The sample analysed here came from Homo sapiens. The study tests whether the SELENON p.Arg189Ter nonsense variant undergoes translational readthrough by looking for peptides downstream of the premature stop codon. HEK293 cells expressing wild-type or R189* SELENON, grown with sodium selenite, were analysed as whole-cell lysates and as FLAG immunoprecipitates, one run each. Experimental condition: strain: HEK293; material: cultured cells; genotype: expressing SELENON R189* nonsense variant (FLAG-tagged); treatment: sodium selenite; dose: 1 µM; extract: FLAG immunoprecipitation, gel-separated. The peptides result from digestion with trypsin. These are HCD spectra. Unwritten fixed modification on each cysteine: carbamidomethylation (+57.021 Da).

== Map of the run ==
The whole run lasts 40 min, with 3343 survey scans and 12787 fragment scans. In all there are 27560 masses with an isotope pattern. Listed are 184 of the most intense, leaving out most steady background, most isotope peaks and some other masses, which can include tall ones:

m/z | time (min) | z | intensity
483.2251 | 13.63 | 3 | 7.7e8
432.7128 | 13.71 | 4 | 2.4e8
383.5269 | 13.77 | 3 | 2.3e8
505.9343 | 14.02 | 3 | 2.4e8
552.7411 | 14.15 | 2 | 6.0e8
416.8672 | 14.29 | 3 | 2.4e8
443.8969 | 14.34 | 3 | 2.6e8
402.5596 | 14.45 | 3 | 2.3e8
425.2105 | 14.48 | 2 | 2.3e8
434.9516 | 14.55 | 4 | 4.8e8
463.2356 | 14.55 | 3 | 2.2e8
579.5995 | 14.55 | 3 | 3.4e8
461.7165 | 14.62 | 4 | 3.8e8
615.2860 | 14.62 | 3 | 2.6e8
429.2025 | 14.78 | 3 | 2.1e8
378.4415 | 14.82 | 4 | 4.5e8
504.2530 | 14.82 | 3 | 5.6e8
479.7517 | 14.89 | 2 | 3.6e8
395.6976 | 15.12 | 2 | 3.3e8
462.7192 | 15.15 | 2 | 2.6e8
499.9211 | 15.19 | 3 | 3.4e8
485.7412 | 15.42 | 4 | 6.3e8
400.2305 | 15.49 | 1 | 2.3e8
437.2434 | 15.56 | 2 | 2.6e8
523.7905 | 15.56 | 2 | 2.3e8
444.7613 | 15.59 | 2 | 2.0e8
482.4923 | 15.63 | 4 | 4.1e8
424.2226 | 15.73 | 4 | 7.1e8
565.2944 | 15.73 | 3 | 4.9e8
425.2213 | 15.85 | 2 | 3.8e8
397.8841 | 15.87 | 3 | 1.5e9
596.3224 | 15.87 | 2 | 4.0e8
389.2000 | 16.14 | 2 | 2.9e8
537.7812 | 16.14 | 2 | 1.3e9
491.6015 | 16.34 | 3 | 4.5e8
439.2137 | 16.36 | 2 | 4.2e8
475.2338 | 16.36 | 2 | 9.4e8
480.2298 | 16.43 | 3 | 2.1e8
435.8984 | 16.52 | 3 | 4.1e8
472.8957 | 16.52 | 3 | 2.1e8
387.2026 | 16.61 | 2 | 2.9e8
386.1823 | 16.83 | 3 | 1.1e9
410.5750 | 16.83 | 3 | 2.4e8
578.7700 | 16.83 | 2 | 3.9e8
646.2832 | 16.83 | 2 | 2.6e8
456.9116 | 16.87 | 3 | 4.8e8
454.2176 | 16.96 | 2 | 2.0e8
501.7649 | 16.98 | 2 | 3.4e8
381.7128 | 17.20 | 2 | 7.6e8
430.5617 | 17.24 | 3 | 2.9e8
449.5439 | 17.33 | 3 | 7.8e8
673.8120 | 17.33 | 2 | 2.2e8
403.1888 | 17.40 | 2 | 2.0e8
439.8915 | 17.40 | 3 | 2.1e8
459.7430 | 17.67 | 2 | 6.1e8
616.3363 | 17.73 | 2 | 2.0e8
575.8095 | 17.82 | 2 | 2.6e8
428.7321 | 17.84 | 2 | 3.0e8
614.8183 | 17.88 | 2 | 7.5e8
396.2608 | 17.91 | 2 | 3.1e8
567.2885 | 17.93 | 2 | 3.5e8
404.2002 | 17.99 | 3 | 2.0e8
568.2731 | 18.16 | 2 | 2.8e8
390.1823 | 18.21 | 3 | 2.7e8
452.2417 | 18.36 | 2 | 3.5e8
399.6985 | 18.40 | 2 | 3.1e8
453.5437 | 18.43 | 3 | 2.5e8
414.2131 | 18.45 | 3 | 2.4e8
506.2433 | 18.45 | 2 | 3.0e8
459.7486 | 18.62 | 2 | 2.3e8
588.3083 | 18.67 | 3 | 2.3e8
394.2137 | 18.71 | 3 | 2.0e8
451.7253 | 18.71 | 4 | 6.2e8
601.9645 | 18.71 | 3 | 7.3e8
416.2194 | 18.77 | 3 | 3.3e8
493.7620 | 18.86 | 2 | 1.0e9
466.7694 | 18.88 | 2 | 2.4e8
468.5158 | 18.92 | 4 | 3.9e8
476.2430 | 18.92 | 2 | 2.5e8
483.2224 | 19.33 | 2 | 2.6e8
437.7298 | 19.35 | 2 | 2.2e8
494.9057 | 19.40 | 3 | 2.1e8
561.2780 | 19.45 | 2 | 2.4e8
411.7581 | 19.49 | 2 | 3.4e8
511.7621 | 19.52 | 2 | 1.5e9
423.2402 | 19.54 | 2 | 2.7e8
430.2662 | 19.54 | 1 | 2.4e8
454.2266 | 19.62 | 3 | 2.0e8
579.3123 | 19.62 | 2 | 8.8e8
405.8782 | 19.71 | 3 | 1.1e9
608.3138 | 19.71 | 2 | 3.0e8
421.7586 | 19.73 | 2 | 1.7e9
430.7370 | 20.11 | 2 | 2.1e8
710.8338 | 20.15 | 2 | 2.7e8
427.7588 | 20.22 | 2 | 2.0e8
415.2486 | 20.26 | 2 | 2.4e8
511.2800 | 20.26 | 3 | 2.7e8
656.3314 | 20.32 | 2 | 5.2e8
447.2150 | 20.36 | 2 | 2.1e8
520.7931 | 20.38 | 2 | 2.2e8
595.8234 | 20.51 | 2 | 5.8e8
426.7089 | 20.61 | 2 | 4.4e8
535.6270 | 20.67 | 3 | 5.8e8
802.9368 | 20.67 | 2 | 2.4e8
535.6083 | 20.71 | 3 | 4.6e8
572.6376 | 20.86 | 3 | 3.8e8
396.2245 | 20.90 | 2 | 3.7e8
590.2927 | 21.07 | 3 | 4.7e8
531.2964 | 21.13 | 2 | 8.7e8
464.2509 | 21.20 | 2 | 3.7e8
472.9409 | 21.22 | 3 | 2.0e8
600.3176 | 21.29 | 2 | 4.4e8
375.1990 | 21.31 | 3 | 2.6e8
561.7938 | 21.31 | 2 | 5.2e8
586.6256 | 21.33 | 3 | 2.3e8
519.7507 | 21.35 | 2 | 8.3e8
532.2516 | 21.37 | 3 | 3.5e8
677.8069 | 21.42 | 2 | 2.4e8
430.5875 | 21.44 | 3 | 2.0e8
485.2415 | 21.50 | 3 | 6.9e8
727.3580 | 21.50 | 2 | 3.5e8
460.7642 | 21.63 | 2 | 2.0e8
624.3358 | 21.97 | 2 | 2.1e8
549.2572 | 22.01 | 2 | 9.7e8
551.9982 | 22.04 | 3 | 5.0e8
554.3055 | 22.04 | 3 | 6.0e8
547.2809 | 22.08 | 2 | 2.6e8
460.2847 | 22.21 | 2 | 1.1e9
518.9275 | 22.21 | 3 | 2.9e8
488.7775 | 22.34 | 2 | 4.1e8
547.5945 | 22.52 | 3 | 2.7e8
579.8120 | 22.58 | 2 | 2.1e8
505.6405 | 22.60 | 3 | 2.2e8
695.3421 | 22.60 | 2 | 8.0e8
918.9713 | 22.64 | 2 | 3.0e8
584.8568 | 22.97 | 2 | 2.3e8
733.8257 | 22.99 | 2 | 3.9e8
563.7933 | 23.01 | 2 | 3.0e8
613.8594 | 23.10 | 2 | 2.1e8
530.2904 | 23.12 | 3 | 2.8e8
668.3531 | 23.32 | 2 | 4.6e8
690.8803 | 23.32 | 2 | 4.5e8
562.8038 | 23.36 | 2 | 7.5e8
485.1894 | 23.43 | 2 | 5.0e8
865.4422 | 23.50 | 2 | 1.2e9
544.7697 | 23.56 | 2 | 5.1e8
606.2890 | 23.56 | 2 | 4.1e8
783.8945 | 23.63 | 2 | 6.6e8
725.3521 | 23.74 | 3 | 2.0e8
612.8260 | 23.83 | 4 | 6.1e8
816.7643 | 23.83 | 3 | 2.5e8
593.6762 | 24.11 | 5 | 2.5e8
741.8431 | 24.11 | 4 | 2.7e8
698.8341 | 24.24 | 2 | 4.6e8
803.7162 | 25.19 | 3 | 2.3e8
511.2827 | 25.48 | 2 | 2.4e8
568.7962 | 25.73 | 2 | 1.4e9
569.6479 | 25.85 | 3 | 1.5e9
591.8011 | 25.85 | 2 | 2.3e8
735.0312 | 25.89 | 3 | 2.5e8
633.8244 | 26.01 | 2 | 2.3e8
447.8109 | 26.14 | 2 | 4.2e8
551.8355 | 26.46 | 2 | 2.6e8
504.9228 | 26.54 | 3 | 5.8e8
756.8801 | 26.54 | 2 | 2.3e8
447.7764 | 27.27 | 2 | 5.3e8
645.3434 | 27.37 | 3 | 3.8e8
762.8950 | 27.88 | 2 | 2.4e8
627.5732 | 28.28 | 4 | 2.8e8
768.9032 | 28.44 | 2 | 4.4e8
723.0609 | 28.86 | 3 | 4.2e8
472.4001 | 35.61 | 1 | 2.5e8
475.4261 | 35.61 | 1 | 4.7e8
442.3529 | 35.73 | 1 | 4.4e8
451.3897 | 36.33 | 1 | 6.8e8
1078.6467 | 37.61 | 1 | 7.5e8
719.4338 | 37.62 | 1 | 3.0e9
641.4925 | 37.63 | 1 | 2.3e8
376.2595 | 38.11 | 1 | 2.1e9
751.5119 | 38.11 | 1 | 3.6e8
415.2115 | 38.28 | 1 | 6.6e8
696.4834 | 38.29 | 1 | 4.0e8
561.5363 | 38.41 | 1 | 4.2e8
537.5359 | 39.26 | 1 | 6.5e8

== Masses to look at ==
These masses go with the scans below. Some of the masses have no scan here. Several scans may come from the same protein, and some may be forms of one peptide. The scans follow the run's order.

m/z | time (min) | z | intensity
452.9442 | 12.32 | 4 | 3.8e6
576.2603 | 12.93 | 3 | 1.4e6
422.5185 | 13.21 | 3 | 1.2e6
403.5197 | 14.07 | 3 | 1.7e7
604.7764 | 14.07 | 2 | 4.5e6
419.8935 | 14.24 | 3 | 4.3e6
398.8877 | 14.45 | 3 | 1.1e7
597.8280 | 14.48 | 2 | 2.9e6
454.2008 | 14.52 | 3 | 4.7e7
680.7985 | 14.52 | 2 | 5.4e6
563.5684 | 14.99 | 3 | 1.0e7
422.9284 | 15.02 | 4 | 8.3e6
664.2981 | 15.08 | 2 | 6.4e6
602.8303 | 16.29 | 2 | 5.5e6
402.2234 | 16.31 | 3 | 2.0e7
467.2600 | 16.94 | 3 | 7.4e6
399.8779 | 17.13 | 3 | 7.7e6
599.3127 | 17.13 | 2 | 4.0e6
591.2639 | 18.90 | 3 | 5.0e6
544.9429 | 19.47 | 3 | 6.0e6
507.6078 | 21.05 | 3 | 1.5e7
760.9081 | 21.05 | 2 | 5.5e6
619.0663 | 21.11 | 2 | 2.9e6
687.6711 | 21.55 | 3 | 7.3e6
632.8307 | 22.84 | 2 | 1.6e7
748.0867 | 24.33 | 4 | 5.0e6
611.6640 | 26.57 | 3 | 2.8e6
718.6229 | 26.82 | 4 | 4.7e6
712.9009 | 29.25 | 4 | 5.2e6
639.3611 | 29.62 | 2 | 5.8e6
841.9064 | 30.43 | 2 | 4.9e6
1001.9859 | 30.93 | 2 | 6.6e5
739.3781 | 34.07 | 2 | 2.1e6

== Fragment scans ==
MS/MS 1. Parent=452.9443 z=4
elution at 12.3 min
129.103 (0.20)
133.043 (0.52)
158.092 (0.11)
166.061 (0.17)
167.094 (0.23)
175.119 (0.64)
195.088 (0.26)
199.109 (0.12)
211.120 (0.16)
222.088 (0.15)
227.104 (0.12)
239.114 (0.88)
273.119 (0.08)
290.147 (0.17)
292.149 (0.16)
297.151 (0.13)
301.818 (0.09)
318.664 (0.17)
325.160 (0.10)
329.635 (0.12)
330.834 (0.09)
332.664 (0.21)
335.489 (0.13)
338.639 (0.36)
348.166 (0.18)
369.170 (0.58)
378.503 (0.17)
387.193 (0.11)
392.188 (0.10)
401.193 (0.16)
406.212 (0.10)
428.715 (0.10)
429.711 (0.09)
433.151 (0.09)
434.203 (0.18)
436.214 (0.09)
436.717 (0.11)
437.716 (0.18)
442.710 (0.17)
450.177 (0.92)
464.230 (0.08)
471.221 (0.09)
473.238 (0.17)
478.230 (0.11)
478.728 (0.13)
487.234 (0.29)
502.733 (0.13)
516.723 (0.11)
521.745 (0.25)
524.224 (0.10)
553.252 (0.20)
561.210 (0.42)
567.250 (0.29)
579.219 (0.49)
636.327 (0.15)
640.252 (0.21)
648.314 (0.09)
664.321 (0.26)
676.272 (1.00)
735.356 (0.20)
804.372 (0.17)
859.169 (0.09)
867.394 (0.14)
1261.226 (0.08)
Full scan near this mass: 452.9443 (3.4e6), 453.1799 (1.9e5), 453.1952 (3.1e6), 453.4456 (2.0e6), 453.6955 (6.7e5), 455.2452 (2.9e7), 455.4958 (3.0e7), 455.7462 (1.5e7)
Assigned peaks: y1 +R = 175.119 | y2 +D = 290.147 | y3 +C = 450.177 | y4 +E = 579.219 | y5 +P = 676.272 | y5^2 = 338.639 | y13^3 = 524.224 | b2 +TH = 239.114 | b9^2 = 487.234 | b9^3 = 325.160 | b10^2 +C = 567.250 | b10^3 = 378.503 | y1-NH3 = 158.092 | y2-NH3 = 273.119 | y3-NH3 = 433.151 | y4-H2O = 561.210 | y5-H2O^2 = 329.635 | b8-H2O^2 = 442.710 | b9-H2O^2 = 478.230 | a2 = 211.120 | internal PE-CO = 199.109 | internal PE = 227.104 | imm. C(cam) = 133.043 | b9-H2O^2 13C = 478.728
Putative peptide: THSGERPHACPECDR
Estimated confidence: 0.99
Source protein: Zinc finger protein 48 (ZNF48, Q96MX3)

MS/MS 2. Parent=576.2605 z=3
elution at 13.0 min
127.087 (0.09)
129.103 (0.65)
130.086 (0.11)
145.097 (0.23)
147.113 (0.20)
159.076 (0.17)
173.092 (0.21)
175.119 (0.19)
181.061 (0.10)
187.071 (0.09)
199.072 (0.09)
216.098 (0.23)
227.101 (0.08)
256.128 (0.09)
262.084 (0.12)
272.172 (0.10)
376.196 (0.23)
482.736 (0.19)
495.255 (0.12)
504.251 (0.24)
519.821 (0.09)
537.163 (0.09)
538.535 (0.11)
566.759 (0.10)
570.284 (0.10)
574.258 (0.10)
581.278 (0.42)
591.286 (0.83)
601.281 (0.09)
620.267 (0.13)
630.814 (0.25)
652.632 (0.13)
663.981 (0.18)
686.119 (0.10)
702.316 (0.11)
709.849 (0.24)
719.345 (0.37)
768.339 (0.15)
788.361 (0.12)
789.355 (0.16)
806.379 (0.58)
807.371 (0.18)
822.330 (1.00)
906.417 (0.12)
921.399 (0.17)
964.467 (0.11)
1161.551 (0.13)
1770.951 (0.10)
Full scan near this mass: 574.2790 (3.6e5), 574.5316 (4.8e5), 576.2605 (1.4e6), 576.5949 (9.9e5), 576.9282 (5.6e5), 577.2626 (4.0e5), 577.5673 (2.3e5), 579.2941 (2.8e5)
Assigned peaks: y1 +R = 175.119 | y3 +NS = 376.196 | y4 +Q = 504.251 | y5 +S = 591.286 | y6 +Q = 719.345 | y7 +S = 806.379 | b5 = 620.267 | b7 +SD = 822.330 | b8 +V = 921.399 | y5-NH3 = 574.258 | y6-NH3 = 702.316 | y7-H2O = 788.361 | y7-NH3 = 789.355 | internal SQ = 216.098 | internal TC = 262.084
Putative peptide: KTCTESDVSQSQNSR
Estimated confidence: 0.99
Source protein: Protein phosphatase EYA4 (EYA4, O95677)

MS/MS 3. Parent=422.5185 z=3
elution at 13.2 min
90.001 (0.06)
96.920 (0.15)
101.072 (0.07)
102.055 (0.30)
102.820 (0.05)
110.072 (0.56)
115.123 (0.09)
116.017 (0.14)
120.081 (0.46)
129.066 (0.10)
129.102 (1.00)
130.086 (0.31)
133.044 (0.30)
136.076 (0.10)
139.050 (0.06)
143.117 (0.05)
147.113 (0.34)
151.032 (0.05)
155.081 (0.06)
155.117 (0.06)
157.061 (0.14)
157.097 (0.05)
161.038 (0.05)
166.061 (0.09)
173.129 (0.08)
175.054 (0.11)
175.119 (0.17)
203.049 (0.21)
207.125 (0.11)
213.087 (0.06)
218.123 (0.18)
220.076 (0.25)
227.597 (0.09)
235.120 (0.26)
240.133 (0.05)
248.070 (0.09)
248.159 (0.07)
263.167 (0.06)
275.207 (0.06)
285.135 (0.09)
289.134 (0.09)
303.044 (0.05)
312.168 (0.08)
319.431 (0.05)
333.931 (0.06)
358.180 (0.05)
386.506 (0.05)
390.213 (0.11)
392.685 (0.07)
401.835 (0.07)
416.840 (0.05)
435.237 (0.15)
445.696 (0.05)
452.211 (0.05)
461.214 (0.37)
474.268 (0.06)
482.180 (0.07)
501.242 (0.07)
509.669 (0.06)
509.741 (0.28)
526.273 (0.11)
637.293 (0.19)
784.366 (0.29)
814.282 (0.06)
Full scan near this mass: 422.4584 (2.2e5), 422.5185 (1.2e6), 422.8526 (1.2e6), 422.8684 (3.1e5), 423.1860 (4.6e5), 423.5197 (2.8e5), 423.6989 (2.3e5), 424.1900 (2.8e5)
Assigned peaks: y1 +K = 147.113 | y2 +K = 275.207 | y3 +C = 435.237 | y3^2 = 218.123 | y5 +SD = 637.293 | y6 +F = 784.366 | y6^2 = 392.685 | y7^2 +H = 461.214 | y8^2 +P = 509.741 | b2 +CS = 248.070 | b4 +PH = 482.180 | y1-H2O = 129.102 | y1-NH3 = 130.086 | y7-H2O^2 = 452.211 | a1 = 133.044 | a2 = 220.076 | prec-NH3^3 = 416.840 | internal PH-CO = 207.125 | internal PH = 235.120 | internal HF = 285.135 | internal CK = 289.134 | imm. H = 110.072 | imm. F = 120.081
Putative peptide: CSPHFSDCKK
Estimated confidence: 0.99
Source protein: Protein ecdysoneless homolog (ECD, O95905)

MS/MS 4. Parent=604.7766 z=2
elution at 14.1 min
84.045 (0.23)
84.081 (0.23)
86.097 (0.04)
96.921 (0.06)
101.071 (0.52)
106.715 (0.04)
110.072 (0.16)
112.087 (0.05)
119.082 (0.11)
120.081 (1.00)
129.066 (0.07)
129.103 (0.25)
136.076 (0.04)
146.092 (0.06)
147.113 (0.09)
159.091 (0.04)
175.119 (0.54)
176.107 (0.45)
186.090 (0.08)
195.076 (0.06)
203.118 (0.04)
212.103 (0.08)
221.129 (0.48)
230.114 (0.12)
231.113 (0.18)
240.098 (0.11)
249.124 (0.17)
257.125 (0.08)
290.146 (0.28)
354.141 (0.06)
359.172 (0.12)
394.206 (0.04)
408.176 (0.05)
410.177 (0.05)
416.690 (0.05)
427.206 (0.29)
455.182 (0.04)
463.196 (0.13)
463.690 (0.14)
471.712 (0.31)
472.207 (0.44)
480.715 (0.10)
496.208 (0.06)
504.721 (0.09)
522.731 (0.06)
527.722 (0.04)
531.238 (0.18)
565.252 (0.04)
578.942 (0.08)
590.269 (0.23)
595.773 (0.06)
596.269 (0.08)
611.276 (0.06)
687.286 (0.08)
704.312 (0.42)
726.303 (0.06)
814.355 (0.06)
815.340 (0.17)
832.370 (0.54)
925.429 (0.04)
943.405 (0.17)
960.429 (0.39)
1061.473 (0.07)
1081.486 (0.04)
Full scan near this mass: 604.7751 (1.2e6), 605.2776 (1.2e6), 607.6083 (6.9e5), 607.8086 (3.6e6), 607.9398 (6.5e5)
Assigned peaks: y1 +R = 175.119 | y2 +D = 290.146 | y3 +H = 427.206 | y4 +Y = 590.269 | y5 +N = 704.312 | y6 +Q = 832.370 | y6^2 = 416.690 | y7 +Q = 960.429 | y7^2 = 480.715 | y8 +T = 1061.473 | y8^2 = 531.238 | b2 +FT = 249.124 | y3-NH3 = 410.177 | y5-NH3 = 687.286 | y6-H2O = 814.355 | y6-NH3 = 815.340 | y6-NH3^2 = 408.176 | y7-NH3 = 943.405 | y7-H2O^2 = 471.712 | y7-NH3^2 = 472.207 | y8-NH3^2 = 522.731 | b2-H2O = 231.113 | b3-H2O = 359.172 | a2 = 221.129 | prec-H2O^2 = 595.773 | internal TQ-H2O = 212.103 | internal TQ = 230.114 | internal QQ = 257.125 | imm. Q-NH3 = 84.045 | imm. Q = 101.071 | imm. H = 110.072 | imm. R-NH3 = 112.087 | imm. F = 120.081 | imm. Y = 136.076 | prec-H2O^2 13C = 596.269
Putative peptide: FTQQNYHDR
Estimated confidence: 0.99
Source protein: GTP-binding protein 4 (GTPBP4, Q9BZE4)

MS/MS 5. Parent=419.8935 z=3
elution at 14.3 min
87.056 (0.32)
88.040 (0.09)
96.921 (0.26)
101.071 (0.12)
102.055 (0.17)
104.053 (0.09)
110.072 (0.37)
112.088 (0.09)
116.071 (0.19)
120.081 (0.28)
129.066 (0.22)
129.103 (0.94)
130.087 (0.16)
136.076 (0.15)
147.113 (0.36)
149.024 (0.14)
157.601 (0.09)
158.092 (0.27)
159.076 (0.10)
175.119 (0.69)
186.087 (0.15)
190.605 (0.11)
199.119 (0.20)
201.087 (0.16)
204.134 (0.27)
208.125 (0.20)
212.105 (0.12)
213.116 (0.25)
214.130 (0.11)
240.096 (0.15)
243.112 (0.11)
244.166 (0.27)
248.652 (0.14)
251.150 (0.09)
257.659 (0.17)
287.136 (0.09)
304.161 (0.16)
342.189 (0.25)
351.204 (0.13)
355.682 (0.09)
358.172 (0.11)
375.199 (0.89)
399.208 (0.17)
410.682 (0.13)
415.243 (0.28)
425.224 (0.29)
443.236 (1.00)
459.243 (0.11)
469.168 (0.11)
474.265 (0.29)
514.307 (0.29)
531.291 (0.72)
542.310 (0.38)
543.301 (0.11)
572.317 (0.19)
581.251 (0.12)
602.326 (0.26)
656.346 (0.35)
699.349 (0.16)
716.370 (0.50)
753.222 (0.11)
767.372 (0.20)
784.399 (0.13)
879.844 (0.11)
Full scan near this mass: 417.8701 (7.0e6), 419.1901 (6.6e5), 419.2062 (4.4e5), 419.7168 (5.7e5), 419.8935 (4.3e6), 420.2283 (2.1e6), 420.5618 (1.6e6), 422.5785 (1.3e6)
Assigned peaks: y1 +R = 175.119 | y2 +E = 304.161 | y3 +A = 375.199 | y4 +V = 474.265 | y5 +G = 531.291 | y6 +A = 602.326 | y7 +N = 716.370 | b2 +RG = 214.130 | b3 +Q = 342.189 | b4 +T = 443.236 | b5 +V = 542.310 | b6 +N = 656.346 | b8 +AG = 784.399 | y1-NH3 = 158.092 | y2-NH3 = 287.136 | y3-NH3 = 358.172 | y7-NH3 = 699.349 | b4-H2O = 425.224 | b4-H2O^2 = 213.116 | b7-NH3^2 = 355.682 | b8-NH3 = 767.372 | a4 = 415.243 | a5 = 514.307 | internal AG = 129.066 | internal GQ = 186.087 | internal AE = 201.087 | imm. N = 87.056 | imm. Q = 101.071 | imm. E = 102.055 | imm. R-NH3 = 112.088
Putative peptide: RGQTVNAGVAER
Estimated confidence: 0.99
Source protein: Menin (MEN1, O00255)

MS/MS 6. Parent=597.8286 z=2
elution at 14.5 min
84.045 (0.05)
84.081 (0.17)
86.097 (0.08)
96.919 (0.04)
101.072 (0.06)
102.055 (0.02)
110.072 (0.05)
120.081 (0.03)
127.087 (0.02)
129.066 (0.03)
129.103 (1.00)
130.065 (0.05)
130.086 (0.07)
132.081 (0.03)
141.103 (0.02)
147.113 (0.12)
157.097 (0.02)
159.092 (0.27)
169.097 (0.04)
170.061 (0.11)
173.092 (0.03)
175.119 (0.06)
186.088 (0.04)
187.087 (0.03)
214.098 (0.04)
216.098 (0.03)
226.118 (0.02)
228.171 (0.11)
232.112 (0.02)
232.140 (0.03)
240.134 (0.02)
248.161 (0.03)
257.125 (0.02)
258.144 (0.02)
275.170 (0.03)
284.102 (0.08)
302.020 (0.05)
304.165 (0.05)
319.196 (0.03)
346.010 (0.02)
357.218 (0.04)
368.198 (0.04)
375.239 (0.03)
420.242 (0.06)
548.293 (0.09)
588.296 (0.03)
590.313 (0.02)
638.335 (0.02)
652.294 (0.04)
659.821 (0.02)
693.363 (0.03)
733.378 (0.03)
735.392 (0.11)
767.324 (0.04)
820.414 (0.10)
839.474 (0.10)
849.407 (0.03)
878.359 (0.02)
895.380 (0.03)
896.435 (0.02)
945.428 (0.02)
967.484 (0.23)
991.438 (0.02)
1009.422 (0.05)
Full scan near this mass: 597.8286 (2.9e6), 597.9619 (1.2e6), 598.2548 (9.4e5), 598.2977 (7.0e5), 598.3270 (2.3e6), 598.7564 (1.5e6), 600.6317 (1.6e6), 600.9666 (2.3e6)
Assigned peaks: y1 +K = 147.113 | y2 +T = 248.161 | y3 +A = 319.196 | y7 = 733.378 | y8 +S = 820.414 | y9 +F = 967.484 | y10^2 +K = 548.293 | b2 +VK = 228.171 | b3 +F = 375.239 | y1-H2O = 129.103 | y1-NH3 = 130.086 | imm. Q-NH3 = 84.045 | imm. K-NH3 = 84.081 | imm. Q = 101.072 | imm. F = 120.081
Putative peptide: VKFSSQQAATK
Estimated confidence: 0.99
Source protein: PC4 and SFRS1-interacting protein (PSIP1, O75475)
Probable co-eluting peptide: WNQDTM(+15.99)EQK (2+, m/z 598.26): y2 = 275.170 | y5 = 652.294 | y6 = 767.324 | y7 = 895.380 | y8 = 1009.422

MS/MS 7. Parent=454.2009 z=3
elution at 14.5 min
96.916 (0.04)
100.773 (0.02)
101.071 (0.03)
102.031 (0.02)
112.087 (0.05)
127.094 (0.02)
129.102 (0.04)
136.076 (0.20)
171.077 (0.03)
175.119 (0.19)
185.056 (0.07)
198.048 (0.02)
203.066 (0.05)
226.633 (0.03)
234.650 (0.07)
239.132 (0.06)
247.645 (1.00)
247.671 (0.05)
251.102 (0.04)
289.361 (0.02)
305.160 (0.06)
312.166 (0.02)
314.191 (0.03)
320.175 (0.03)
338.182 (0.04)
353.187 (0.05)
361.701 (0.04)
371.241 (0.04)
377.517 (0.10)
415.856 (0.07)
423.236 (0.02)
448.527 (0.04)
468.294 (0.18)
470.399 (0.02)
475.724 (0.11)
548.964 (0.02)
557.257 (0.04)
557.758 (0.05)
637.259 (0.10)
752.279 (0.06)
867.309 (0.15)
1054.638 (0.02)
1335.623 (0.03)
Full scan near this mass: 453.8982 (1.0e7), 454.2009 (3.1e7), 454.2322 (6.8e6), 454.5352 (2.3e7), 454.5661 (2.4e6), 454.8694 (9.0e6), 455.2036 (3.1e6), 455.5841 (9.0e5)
Assigned peaks: y1 +R = 175.119 | y3^2 +YR = 247.645 | y4^2 +D = 305.160 | y8^3 = 377.517 | y9^3 +D = 415.856 | b5 = 637.259 | b6 +D = 752.279 | b7 +D = 867.309 | y2-NH3 = 314.191 | y3-NH3^2 = 239.132 | y7-NH3^2 = 475.724 | y8-NH3^2 = 557.257 | a2 = 203.066 | prec-NH3^3 = 448.527 | internal YS = 251.102 | imm. R-NH3 = 112.087 | imm. Y = 136.076 | y8-NH3^2 13C = 557.758
Putative peptide: DDYSRDDYRR
Estimated confidence: 0.90
Source protein: Eukaryotic translation initiation factor 4B (EIF4B, P23588)

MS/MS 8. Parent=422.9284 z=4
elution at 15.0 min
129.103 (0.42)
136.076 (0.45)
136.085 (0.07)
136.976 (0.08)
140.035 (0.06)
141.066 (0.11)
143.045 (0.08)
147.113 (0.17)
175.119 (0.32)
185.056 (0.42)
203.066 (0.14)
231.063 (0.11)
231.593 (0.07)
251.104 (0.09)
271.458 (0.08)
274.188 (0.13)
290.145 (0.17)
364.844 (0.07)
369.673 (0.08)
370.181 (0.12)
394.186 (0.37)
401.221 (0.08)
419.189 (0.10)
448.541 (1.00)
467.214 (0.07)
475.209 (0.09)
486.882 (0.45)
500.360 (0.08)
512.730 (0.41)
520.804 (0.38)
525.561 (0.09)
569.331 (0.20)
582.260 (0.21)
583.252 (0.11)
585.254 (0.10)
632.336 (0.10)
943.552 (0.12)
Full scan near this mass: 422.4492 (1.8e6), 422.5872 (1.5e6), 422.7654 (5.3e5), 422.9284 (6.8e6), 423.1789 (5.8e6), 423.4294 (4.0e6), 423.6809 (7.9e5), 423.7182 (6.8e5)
Assigned peaks: y1 +R = 175.119 | y2 +D = 290.145 | y3 +E = 419.189 | y4 +Y = 582.260 | y5^2 +R = 369.673 | y9^2 = 512.730 | y10^3 +R = 394.186 | y11^3 +Y = 448.541 | y12^3 +D = 486.882 | b2 +DD = 231.063 | y8-H2O^2 = 475.209 | a2 = 203.066 | imm. Y = 136.076
Putative peptide: DDDYRGGGDRYEDR
Estimated confidence: 0.99
Source protein: Eukaryotic translation initiation factor 4B (EIF4B, P23588)

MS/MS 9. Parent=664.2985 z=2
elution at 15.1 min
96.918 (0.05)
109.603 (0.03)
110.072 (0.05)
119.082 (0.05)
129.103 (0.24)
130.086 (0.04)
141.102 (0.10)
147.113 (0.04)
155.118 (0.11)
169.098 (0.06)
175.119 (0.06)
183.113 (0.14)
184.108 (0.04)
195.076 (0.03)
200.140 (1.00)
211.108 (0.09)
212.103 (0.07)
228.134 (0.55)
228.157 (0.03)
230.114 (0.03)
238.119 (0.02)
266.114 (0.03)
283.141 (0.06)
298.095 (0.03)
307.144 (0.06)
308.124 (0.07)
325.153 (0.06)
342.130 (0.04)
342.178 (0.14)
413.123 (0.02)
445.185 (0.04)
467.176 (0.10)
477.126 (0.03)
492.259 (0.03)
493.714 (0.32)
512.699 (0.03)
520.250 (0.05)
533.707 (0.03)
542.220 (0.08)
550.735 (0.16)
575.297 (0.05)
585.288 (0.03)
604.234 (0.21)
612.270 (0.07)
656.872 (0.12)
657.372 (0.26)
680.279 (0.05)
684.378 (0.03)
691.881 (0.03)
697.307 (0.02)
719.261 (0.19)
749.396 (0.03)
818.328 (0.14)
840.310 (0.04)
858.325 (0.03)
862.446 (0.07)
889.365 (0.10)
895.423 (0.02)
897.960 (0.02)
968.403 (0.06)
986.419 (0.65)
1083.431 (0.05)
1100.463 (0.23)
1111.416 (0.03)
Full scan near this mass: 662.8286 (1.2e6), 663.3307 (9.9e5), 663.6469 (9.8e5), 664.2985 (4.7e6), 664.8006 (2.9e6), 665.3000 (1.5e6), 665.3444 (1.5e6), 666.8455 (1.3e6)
Assigned peaks: -
Putative peptide: no confident match

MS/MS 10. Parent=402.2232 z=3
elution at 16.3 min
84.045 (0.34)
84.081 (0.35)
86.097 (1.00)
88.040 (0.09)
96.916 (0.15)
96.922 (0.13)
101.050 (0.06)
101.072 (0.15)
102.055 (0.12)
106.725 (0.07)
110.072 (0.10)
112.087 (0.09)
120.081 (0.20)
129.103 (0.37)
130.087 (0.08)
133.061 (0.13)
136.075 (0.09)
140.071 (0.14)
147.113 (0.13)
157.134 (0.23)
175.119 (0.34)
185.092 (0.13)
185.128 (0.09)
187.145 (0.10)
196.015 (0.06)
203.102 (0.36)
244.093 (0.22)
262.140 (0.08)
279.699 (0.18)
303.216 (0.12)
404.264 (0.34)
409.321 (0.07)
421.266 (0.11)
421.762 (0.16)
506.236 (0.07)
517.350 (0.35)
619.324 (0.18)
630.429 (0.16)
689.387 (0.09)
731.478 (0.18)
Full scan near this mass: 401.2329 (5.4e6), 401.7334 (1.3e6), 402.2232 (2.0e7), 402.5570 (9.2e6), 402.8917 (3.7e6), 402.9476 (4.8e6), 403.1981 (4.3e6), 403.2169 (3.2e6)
Assigned peaks: y1 +R = 175.119 | y2 +K = 303.216 | y3 +T = 404.264 | y4 +I = 517.350 | y5 +L = 630.429 | y6 +T = 731.478 | y7-H2O^2 = 421.266 | y7-NH3^2 = 421.762 | a2 = 203.102 | internal DQ = 244.093 | imm. E-H2O = 84.045 | imm. K-NH3 = 84.081 | imm. L/I = 86.097 | imm. D = 88.040 | imm. Q = 101.072 | imm. E = 102.055 | imm. R-NH3 = 112.087
Putative peptide: TEDQTLITKR
Estimated confidence: 0.99
Source protein: Cleavage stimulation factor subunit 3 (CSTF3, Q12996)

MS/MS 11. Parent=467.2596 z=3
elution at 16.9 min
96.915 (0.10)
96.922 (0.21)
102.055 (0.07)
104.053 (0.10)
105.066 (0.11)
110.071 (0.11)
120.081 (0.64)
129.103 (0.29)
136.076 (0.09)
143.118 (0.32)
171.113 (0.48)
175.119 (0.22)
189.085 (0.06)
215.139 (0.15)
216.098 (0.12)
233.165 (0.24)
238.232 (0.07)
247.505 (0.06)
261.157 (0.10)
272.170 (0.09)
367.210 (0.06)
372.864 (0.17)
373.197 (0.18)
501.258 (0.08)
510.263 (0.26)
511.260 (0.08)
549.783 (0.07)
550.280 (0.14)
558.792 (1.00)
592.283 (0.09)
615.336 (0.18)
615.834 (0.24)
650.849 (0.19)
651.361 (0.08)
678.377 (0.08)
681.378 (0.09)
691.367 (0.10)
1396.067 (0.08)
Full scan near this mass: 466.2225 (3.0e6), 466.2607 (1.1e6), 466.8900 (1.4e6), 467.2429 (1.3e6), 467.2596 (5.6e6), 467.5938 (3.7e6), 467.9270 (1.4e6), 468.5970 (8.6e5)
Assigned peaks: y1 +R = 175.119 | y2 +P = 272.170 | y9^2 = 510.263 | y10^2 +P = 558.792 | y10^3 = 372.864 | y11^2 +L = 615.336 | y12^2 +A = 650.849 | b2 +VA = 171.113 | y9-H2O^2 = 501.258 | y10-H2O^2 = 549.783 | y10-NH3^2 = 550.280 | a2 = 143.118 | internal TS = 189.085 | internal TN = 216.098 | y10^3 13C = 373.197 | y11^2 13C = 615.834
Putative peptide: VALPTNTTSSRPR
Estimated confidence: 0.99
Source protein: Coiled-coil domain-containing protein 138 (CCDC138, Q96M89)

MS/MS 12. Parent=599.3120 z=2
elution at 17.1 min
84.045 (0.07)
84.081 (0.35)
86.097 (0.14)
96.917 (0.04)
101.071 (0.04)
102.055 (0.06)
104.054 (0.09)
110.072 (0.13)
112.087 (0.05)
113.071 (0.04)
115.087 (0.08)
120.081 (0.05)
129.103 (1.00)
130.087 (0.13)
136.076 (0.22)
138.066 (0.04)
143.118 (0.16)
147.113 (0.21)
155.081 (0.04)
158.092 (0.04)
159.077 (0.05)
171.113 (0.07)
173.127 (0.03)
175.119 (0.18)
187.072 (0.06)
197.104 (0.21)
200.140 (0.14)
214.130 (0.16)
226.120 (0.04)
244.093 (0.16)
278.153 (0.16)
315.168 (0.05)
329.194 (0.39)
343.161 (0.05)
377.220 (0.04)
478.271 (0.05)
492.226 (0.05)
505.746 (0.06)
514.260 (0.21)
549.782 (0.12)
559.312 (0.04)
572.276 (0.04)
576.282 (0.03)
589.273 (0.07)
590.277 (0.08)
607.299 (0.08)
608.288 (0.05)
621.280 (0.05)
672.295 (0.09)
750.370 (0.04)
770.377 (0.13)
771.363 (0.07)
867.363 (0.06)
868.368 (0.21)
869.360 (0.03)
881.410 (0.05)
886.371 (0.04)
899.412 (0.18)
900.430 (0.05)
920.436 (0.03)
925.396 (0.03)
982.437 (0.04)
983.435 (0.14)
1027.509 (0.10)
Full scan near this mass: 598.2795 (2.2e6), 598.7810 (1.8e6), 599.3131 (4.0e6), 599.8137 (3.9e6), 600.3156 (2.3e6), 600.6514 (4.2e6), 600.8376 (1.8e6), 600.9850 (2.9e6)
Assigned peaks: y1 +K = 147.113 | y2 +M = 278.153 | y3 +V = 377.220 | y4 +T = 478.271 | y6 +YE = 770.377 | y7 +E = 899.412 | y8 +K = 1027.509 | y8^2 = 514.260 | y9^2 +A = 549.782 | b2 +VA = 171.113 | y1-H2O = 129.103 | y1-NH3 = 130.087 | y5-NH3 = 590.277 | y7-H2O = 881.410 | y8-NH3^2 = 505.746 | a2 = 143.118 | imm. E-H2O = 84.045 | imm. K-NH3 = 84.081 | imm. E = 102.055 | imm. M = 104.054 | imm. Y = 136.076
Putative peptide: VAKEYETVMK
Estimated confidence: 0.99
Source protein: Cleavage stimulation factor subunit 3 (CSTF3, Q12996)

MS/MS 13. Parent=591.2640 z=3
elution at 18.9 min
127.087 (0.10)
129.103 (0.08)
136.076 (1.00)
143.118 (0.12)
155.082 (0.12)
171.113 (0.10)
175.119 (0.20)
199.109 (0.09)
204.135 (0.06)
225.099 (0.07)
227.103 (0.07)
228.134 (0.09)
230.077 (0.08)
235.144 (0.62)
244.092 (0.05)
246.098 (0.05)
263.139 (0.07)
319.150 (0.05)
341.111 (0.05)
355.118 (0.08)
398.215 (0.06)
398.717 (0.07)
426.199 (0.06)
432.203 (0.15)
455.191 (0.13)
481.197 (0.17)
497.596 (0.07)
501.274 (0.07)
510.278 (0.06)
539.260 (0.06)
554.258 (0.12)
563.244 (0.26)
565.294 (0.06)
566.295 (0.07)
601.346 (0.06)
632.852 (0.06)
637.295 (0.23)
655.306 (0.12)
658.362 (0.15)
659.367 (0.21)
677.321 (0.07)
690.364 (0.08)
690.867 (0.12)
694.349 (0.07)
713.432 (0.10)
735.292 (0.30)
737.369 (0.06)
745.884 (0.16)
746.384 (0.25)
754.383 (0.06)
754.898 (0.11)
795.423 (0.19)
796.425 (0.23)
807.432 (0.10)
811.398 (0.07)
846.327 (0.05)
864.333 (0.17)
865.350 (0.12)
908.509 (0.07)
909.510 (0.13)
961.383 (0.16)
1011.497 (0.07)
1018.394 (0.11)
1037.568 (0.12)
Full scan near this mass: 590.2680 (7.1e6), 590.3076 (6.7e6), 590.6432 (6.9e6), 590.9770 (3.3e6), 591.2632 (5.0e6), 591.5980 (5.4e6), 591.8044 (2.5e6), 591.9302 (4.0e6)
Assigned peaks: y1 +R = 175.119 | y3 +PC = 432.203 | y4 +M = 563.244 | y6 +GD = 735.292 | y7 +E = 864.333 | y8 +P = 961.383 | y8^2 = 481.197 | b2 +HS = 225.099 | b4 +TE = 455.191 | b5 +V = 554.258 | b6 +T = 655.306 | b7 +V = 754.383 | b8 +G = 811.398 | y7-H2O = 846.327 | b6-H2O = 637.295 | b6-H2O^2 = 319.150
Putative peptide: HSTEVTVGPEGDMPCR
Estimated confidence: 0.99
Source protein: Protein arginine N-methyltransferase 7 (PRMT7, Q9NVM4)

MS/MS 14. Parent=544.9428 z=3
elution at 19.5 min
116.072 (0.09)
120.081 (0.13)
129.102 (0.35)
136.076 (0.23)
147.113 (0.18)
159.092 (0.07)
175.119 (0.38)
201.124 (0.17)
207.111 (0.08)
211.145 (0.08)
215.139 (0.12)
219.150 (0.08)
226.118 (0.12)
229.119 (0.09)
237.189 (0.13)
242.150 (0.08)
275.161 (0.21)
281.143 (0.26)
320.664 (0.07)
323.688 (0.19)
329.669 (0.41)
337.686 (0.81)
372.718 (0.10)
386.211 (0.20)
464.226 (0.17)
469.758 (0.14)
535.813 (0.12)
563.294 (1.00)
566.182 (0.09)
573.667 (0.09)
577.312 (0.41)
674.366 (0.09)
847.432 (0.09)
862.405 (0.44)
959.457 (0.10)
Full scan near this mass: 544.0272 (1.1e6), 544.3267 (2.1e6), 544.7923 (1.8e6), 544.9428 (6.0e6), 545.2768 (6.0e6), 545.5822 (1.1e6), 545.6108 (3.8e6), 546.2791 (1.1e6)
Assigned peaks: y1 +R = 175.119 | y4 +PQY = 563.294 | y7 +PSD = 862.405 | y8 +P = 959.457 | b4 = 464.226 | b5 +L = 577.312 | b6 +P = 674.366 | b6^2 = 337.686 | b7^2 +P = 386.211 | internal LP = 211.145 | internal PQ = 226.118 | imm. Y = 136.076
Putative peptide: SGYRLPPPSDPQYR
Estimated confidence: 0.90
Source protein: Protein ecdysoneless homolog (ECD, O95905)

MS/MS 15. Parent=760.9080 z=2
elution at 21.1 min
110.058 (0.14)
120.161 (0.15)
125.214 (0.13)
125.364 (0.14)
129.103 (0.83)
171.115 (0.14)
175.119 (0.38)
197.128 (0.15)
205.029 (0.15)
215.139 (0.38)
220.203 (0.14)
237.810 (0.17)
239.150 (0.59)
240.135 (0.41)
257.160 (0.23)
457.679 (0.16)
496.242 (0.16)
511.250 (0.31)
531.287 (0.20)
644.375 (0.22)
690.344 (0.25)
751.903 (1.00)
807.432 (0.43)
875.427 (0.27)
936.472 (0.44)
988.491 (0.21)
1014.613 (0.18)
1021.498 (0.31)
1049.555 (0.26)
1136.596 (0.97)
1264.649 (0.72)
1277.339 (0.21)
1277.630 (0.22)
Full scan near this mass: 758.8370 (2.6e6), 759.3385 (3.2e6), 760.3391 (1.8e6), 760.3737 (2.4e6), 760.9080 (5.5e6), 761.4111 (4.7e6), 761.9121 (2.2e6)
Assigned peaks: y1 +R = 175.119 | y4 +EQV = 531.287 | y5 +L = 644.375 | y6 +Y = 807.432 | y7 +E = 936.472 | y8 +L = 1049.555 | y9 +S = 1136.596 | y10 +Q = 1264.649 | b2 +QK = 257.160 | b2-H2O = 239.150 | b2-NH3 = 240.135 | prec-H2O^2 = 751.903
Putative peptide: QKQSLEYLEQVR
Estimated confidence: 0.99
Source protein: GTP-binding protein 4 (GTPBP4, Q9BZE4)

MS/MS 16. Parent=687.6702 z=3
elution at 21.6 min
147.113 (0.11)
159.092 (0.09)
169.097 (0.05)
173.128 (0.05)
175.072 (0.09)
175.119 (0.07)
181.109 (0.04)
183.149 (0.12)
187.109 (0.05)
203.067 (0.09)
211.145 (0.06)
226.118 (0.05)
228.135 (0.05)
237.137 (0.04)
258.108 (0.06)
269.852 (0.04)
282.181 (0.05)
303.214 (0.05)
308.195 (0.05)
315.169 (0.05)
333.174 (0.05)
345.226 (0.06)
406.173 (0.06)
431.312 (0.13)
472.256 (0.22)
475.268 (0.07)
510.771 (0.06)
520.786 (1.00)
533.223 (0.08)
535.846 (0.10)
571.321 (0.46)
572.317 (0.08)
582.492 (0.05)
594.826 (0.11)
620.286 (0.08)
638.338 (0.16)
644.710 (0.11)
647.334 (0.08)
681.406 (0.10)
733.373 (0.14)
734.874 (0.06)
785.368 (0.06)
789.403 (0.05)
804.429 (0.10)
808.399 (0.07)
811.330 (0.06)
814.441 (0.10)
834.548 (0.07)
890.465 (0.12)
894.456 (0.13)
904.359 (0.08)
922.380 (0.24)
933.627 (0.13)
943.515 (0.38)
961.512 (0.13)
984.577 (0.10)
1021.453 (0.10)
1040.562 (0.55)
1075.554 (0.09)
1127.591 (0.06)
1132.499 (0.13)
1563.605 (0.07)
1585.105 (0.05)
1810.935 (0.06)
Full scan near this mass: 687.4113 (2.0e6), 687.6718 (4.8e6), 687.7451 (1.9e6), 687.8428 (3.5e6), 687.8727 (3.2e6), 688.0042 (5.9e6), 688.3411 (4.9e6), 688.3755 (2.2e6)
Assigned peaks: y1 +K = 147.113 | y5 = 620.286 | y6 +L = 733.373 | y8 +PI = 943.515 | y8^2 = 472.256 | y9 +P = 1040.562 | y9^2 = 520.786 | b2 +SD = 203.067 | b5 +SDK = 533.223 | b9 = 922.380 | b10 +V = 1021.453 | b5-H2O^2 = 258.108 | b9-H2O = 904.359 | a2 = 175.072 | internal PI-CO = 183.149 | internal PI = 211.145 | internal QV = 228.135 | internal PPI = 308.195 | internal SQV = 315.169
Putative peptide: SDSDKSSSQVPPILQETDK
Estimated confidence: 0.90
Source protein: Protein LYRIC (MTDH, Q86UE4)

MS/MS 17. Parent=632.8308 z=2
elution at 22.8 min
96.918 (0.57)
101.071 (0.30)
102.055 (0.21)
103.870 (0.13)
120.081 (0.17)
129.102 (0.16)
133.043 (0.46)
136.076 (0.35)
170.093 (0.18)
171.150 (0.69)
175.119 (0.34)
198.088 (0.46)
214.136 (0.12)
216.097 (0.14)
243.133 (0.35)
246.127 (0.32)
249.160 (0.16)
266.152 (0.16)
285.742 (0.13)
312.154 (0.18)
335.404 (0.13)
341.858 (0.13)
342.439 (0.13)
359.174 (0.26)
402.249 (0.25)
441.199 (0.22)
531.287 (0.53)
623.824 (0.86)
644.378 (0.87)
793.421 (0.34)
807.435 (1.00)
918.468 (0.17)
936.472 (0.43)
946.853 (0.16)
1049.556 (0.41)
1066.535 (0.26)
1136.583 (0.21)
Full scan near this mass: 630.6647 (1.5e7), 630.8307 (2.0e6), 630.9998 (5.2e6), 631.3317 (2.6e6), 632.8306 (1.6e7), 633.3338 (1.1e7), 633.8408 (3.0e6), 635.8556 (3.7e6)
Compared with scan 15, this peptide measures about 256.15 Da lighter. Recurring here: that scan's y1, y4, y5, y6, y7, y8 and y9.
Assigned peaks: y1 +R = 175.119 | y3 +QV = 402.249 | y4 +E = 531.287 | y5 +L = 644.378 | y6 +Y = 807.435 | y7 +E = 936.472 | y8 +L = 1049.556 | y9 +S = 1136.583 | b2 +QS = 216.097 | y7-H2O = 918.468 | b2-H2O = 198.088 | b3-NH3 = 312.154 | b4-NH3 = 441.199 | a1 = 101.071 | prec-H2O^2 = 623.824 | internal LE = 243.133 | imm. E = 102.055 | imm. Y = 136.076
Putative peptide: QSLEYLEQVR
Estimated confidence: 0.99
Source protein: GTP-binding protein 4 (GTPBP4, Q9BZE4)

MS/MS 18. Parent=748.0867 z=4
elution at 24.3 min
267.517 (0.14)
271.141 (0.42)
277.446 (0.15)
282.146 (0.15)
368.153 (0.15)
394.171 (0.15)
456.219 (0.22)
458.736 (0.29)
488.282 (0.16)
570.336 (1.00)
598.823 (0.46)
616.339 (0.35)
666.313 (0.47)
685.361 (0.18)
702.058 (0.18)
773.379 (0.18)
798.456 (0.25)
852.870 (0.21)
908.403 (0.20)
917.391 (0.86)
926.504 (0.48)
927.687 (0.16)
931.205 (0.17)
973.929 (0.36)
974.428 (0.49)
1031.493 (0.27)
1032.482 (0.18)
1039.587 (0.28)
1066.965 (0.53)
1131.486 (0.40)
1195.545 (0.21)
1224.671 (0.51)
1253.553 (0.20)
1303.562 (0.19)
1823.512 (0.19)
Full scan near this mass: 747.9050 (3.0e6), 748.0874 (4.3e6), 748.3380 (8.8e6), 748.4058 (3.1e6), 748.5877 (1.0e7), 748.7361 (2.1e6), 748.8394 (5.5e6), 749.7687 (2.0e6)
Assigned peaks: y4 = 488.282 | y5 +Q = 616.339 | y7^2 +YH = 458.736 | y8 +D = 1031.493 | y10^2 +HY = 666.313 | y13^2 +EDE = 852.870 | y14^2 +E = 917.391 | y15^2 +L = 973.929 | y16^2 +W = 1066.965 | y17^2 +E = 1131.486 | y21^2 = 1303.562 | y15^2 13C = 974.428
Putative peptide: ANPTTGSVEWLEEDEHYDYHQEIAR
Estimated confidence: 0.90
Source protein: Protein arginine N-methyltransferase 7 (PRMT7, Q9NVM4)

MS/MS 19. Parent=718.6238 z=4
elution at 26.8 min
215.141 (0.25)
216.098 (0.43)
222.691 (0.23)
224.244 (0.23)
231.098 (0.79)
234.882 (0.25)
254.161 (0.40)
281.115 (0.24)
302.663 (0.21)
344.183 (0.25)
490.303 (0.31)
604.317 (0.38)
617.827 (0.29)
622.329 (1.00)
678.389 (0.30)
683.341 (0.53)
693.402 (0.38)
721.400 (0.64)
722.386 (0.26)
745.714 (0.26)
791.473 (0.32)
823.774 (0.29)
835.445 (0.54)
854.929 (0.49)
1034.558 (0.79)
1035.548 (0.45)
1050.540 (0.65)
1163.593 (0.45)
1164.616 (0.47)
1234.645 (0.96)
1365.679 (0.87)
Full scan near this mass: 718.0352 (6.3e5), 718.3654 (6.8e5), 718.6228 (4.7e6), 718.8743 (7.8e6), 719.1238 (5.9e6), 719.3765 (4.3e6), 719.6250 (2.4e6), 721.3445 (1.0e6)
Assigned peaks: y5 = 678.389 | y6 +L = 791.473 | y9 +GGE = 1034.558 | y10 +E = 1163.593 | y11 +A = 1234.645 | y11^2 = 617.827 | y12 +M = 1365.679 | y12^2 = 683.341 | b2 +RP = 254.161 | b6 = 622.329 | b7 +V = 721.400 | b8 +N = 835.445 | b11 +TGG = 1050.540 | b17^2 = 854.929 | b6-H2O = 604.317 | b6-H2O^2 = 302.663 | a7 = 693.402 | internal NT = 216.098 | internal TE = 231.098 | internal ITE = 344.183
Putative peptide: RPPPSSVNTGGITEIMAEGGELEFVKR
Estimated confidence: 0.90
Source protein: RNA N(6)-adenosine-methyltransferase METTL16 (METTL16, Q86W50)

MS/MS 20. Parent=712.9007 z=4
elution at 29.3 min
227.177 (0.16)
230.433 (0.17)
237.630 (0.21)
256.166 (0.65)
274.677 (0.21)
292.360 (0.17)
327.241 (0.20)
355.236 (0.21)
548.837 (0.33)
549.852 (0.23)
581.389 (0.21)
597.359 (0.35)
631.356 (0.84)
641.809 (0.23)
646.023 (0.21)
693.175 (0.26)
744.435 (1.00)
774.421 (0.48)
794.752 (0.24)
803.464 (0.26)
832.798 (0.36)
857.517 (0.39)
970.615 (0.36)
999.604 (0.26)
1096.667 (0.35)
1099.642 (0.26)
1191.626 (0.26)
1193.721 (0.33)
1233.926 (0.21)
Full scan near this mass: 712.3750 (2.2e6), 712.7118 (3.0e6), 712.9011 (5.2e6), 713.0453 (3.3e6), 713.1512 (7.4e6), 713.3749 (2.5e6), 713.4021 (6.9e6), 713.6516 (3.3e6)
Assigned peaks: y6 = 631.356 | y7 +L = 744.435 | y8 +L = 857.517 | y9 +L = 970.615 | y10 +E = 1099.642 | b3 +ALA = 256.166 | b4 +V = 355.236 | a4 = 327.241
Putative peptide: ALAVLGEEGTRPEALELELLLSSGRPK
Estimated confidence: 0.90
Source protein: BLOC-2 complex member HPS6 (HPS6, Q86YV9)

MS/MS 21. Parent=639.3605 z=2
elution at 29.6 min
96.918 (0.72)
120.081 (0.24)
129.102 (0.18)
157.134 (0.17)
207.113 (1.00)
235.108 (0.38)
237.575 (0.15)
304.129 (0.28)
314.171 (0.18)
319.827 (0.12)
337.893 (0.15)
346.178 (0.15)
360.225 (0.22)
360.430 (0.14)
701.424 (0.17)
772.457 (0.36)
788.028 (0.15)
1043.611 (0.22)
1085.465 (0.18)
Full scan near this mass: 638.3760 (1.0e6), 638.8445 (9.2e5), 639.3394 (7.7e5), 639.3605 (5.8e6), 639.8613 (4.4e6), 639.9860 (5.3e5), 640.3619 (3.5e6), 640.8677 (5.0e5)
Assigned peaks: y4 = 360.225 | y7 +ELV = 701.424 | y8 +A = 772.457 | y11 +SAL = 1043.611 | b2 +SF = 235.108 | y1-H2O = 129.102 | b3-H2O = 304.129 | a2 = 207.113 | internal LAE = 314.171 | imm. F = 120.081
Putative peptide: SFSALAELVAAAK
Estimated confidence: 0.90
Source protein: Conserved oligomeric Golgi complex subunit 2 (COG2, Q14746)

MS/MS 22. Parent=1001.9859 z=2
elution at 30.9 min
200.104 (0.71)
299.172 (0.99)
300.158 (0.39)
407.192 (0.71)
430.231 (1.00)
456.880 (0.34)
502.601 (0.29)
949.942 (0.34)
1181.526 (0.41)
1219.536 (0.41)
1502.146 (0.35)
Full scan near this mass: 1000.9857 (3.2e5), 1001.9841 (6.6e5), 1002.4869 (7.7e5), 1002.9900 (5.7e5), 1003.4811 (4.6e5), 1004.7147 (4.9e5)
Assigned peaks: y4 = 430.231 | y10 = 1219.536 | b2 +AQ = 200.104 | b3 +V = 299.172
Putative peptide: AQVVLSWWDIEMDPEGK
Estimated confidence: 0.90
Source protein: Protein arginine N-methyltransferase 7 (PRMT7, Q9NVM4)

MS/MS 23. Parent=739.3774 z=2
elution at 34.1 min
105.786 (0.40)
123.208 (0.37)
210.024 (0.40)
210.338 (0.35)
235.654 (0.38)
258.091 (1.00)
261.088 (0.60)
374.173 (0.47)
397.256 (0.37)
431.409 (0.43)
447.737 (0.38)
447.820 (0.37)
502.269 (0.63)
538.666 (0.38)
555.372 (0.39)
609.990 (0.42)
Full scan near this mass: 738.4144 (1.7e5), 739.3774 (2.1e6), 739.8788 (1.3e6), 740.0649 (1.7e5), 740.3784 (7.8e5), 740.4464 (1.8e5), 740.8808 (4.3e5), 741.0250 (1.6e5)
Assigned peaks: y4 = 502.269 | b2 +ME = 261.088 | b3 +L = 374.173
Putative peptide: MELLMSALSPCLL
Estimated confidence: 0.90
Source protein: Mediator of RNA polymerase II transcription subunit 17 (MED17, Q9NVC6)

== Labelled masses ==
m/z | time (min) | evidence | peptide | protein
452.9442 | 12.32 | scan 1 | THSGERPHACPECDR | ZNF48
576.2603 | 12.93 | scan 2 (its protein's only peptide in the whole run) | KTCTESDVSQSQNSR | EYA4 (rests on one peptide)
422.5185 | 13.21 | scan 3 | CSPHFSDCKK | ECD
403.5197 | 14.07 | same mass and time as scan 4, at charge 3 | FTQQNYHDR | GTPBP4
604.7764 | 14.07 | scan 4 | FTQQNYHDR | GTPBP4
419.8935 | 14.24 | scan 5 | RGQTVNAGVAER | MEN1
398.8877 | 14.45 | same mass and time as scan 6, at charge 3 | VKFSSQQAATK | PSIP1
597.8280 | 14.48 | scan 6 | VKFSSQQAATK | PSIP1
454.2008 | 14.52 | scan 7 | DDYSRDDYRR | EIF4B
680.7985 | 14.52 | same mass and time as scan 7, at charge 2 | DDYSRDDYRR | EIF4B
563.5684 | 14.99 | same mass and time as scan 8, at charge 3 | DDDYRGGGDRYEDR | EIF4B
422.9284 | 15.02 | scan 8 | DDDYRGGGDRYEDR | EIF4B
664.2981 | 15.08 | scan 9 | not assigned | -
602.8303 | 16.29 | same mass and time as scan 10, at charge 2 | TEDQTLITKR | CSTF3
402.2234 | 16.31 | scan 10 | TEDQTLITKR | CSTF3
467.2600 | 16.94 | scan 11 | VALPTNTTSSRPR | CCDC138
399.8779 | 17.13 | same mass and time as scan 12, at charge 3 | VAKEYETVMK | CSTF3
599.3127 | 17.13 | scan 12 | VAKEYETVMK | CSTF3
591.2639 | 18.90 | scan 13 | HSTEVTVGPEGDMPCR | PRMT7
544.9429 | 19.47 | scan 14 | SGYRLPPPSDPQYR | ECD
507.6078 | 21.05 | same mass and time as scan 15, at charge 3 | QKQSLEYLEQVR | GTPBP4
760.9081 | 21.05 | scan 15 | QKQSLEYLEQVR | GTPBP4
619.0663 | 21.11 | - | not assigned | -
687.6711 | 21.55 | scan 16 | SDSDKSSSQVPPILQETDK | MTDH
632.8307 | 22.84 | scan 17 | QSLEYLEQVR | GTPBP4
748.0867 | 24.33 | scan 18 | ANPTTGSVEWLEEDEHYDYHQEIAR | PRMT7
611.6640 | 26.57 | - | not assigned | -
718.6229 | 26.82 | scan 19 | RPPPSSVNTGGITEIMAEGGELEFVKR | METTL16
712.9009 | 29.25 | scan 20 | ALAVLGEEGTRPEALELELLLSSGRPK | HPS6
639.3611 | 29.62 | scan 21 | SFSALAELVAAAK | COG2
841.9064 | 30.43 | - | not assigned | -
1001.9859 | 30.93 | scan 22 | AQVVLSWWDIEMDPEGK | PRMT7
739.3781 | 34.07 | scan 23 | MELLMSALSPCLL | MED17

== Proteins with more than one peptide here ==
- Scans 3 and 14: 2 peptides of Protein ecdysoneless homolog (ECD, O95905). These scans cover residues 283-296 and 315-324 of its 644 residues.
- Scans 4, 15 and 17: 3 peptides of GTP-binding protein 4 (GTPBP4, Q9BZE4). These scans cover residues 53-61 and 144-155 of its 634 residues.
- Scans 7 and 8: 2 peptides of Eukaryotic translation initiation factor 4B (EIF4B, P23588). These scans cover residues 288-301 and 314-323 of its 611 residues.
- Scans 10 and 12: 2 peptides of Cleavage stimulation factor subunit 3 (CSTF3, Q12996). These scans cover residues 219-228 and 266-275 of its 717 residues.
- Scans 13, 18 and 22: 3 peptides of Protein arginine N-methyltransferase 7 (PRMT7, Q9NVM4). These scans cover residues 8-32, 122-137 and 275-291 of its 692 residues.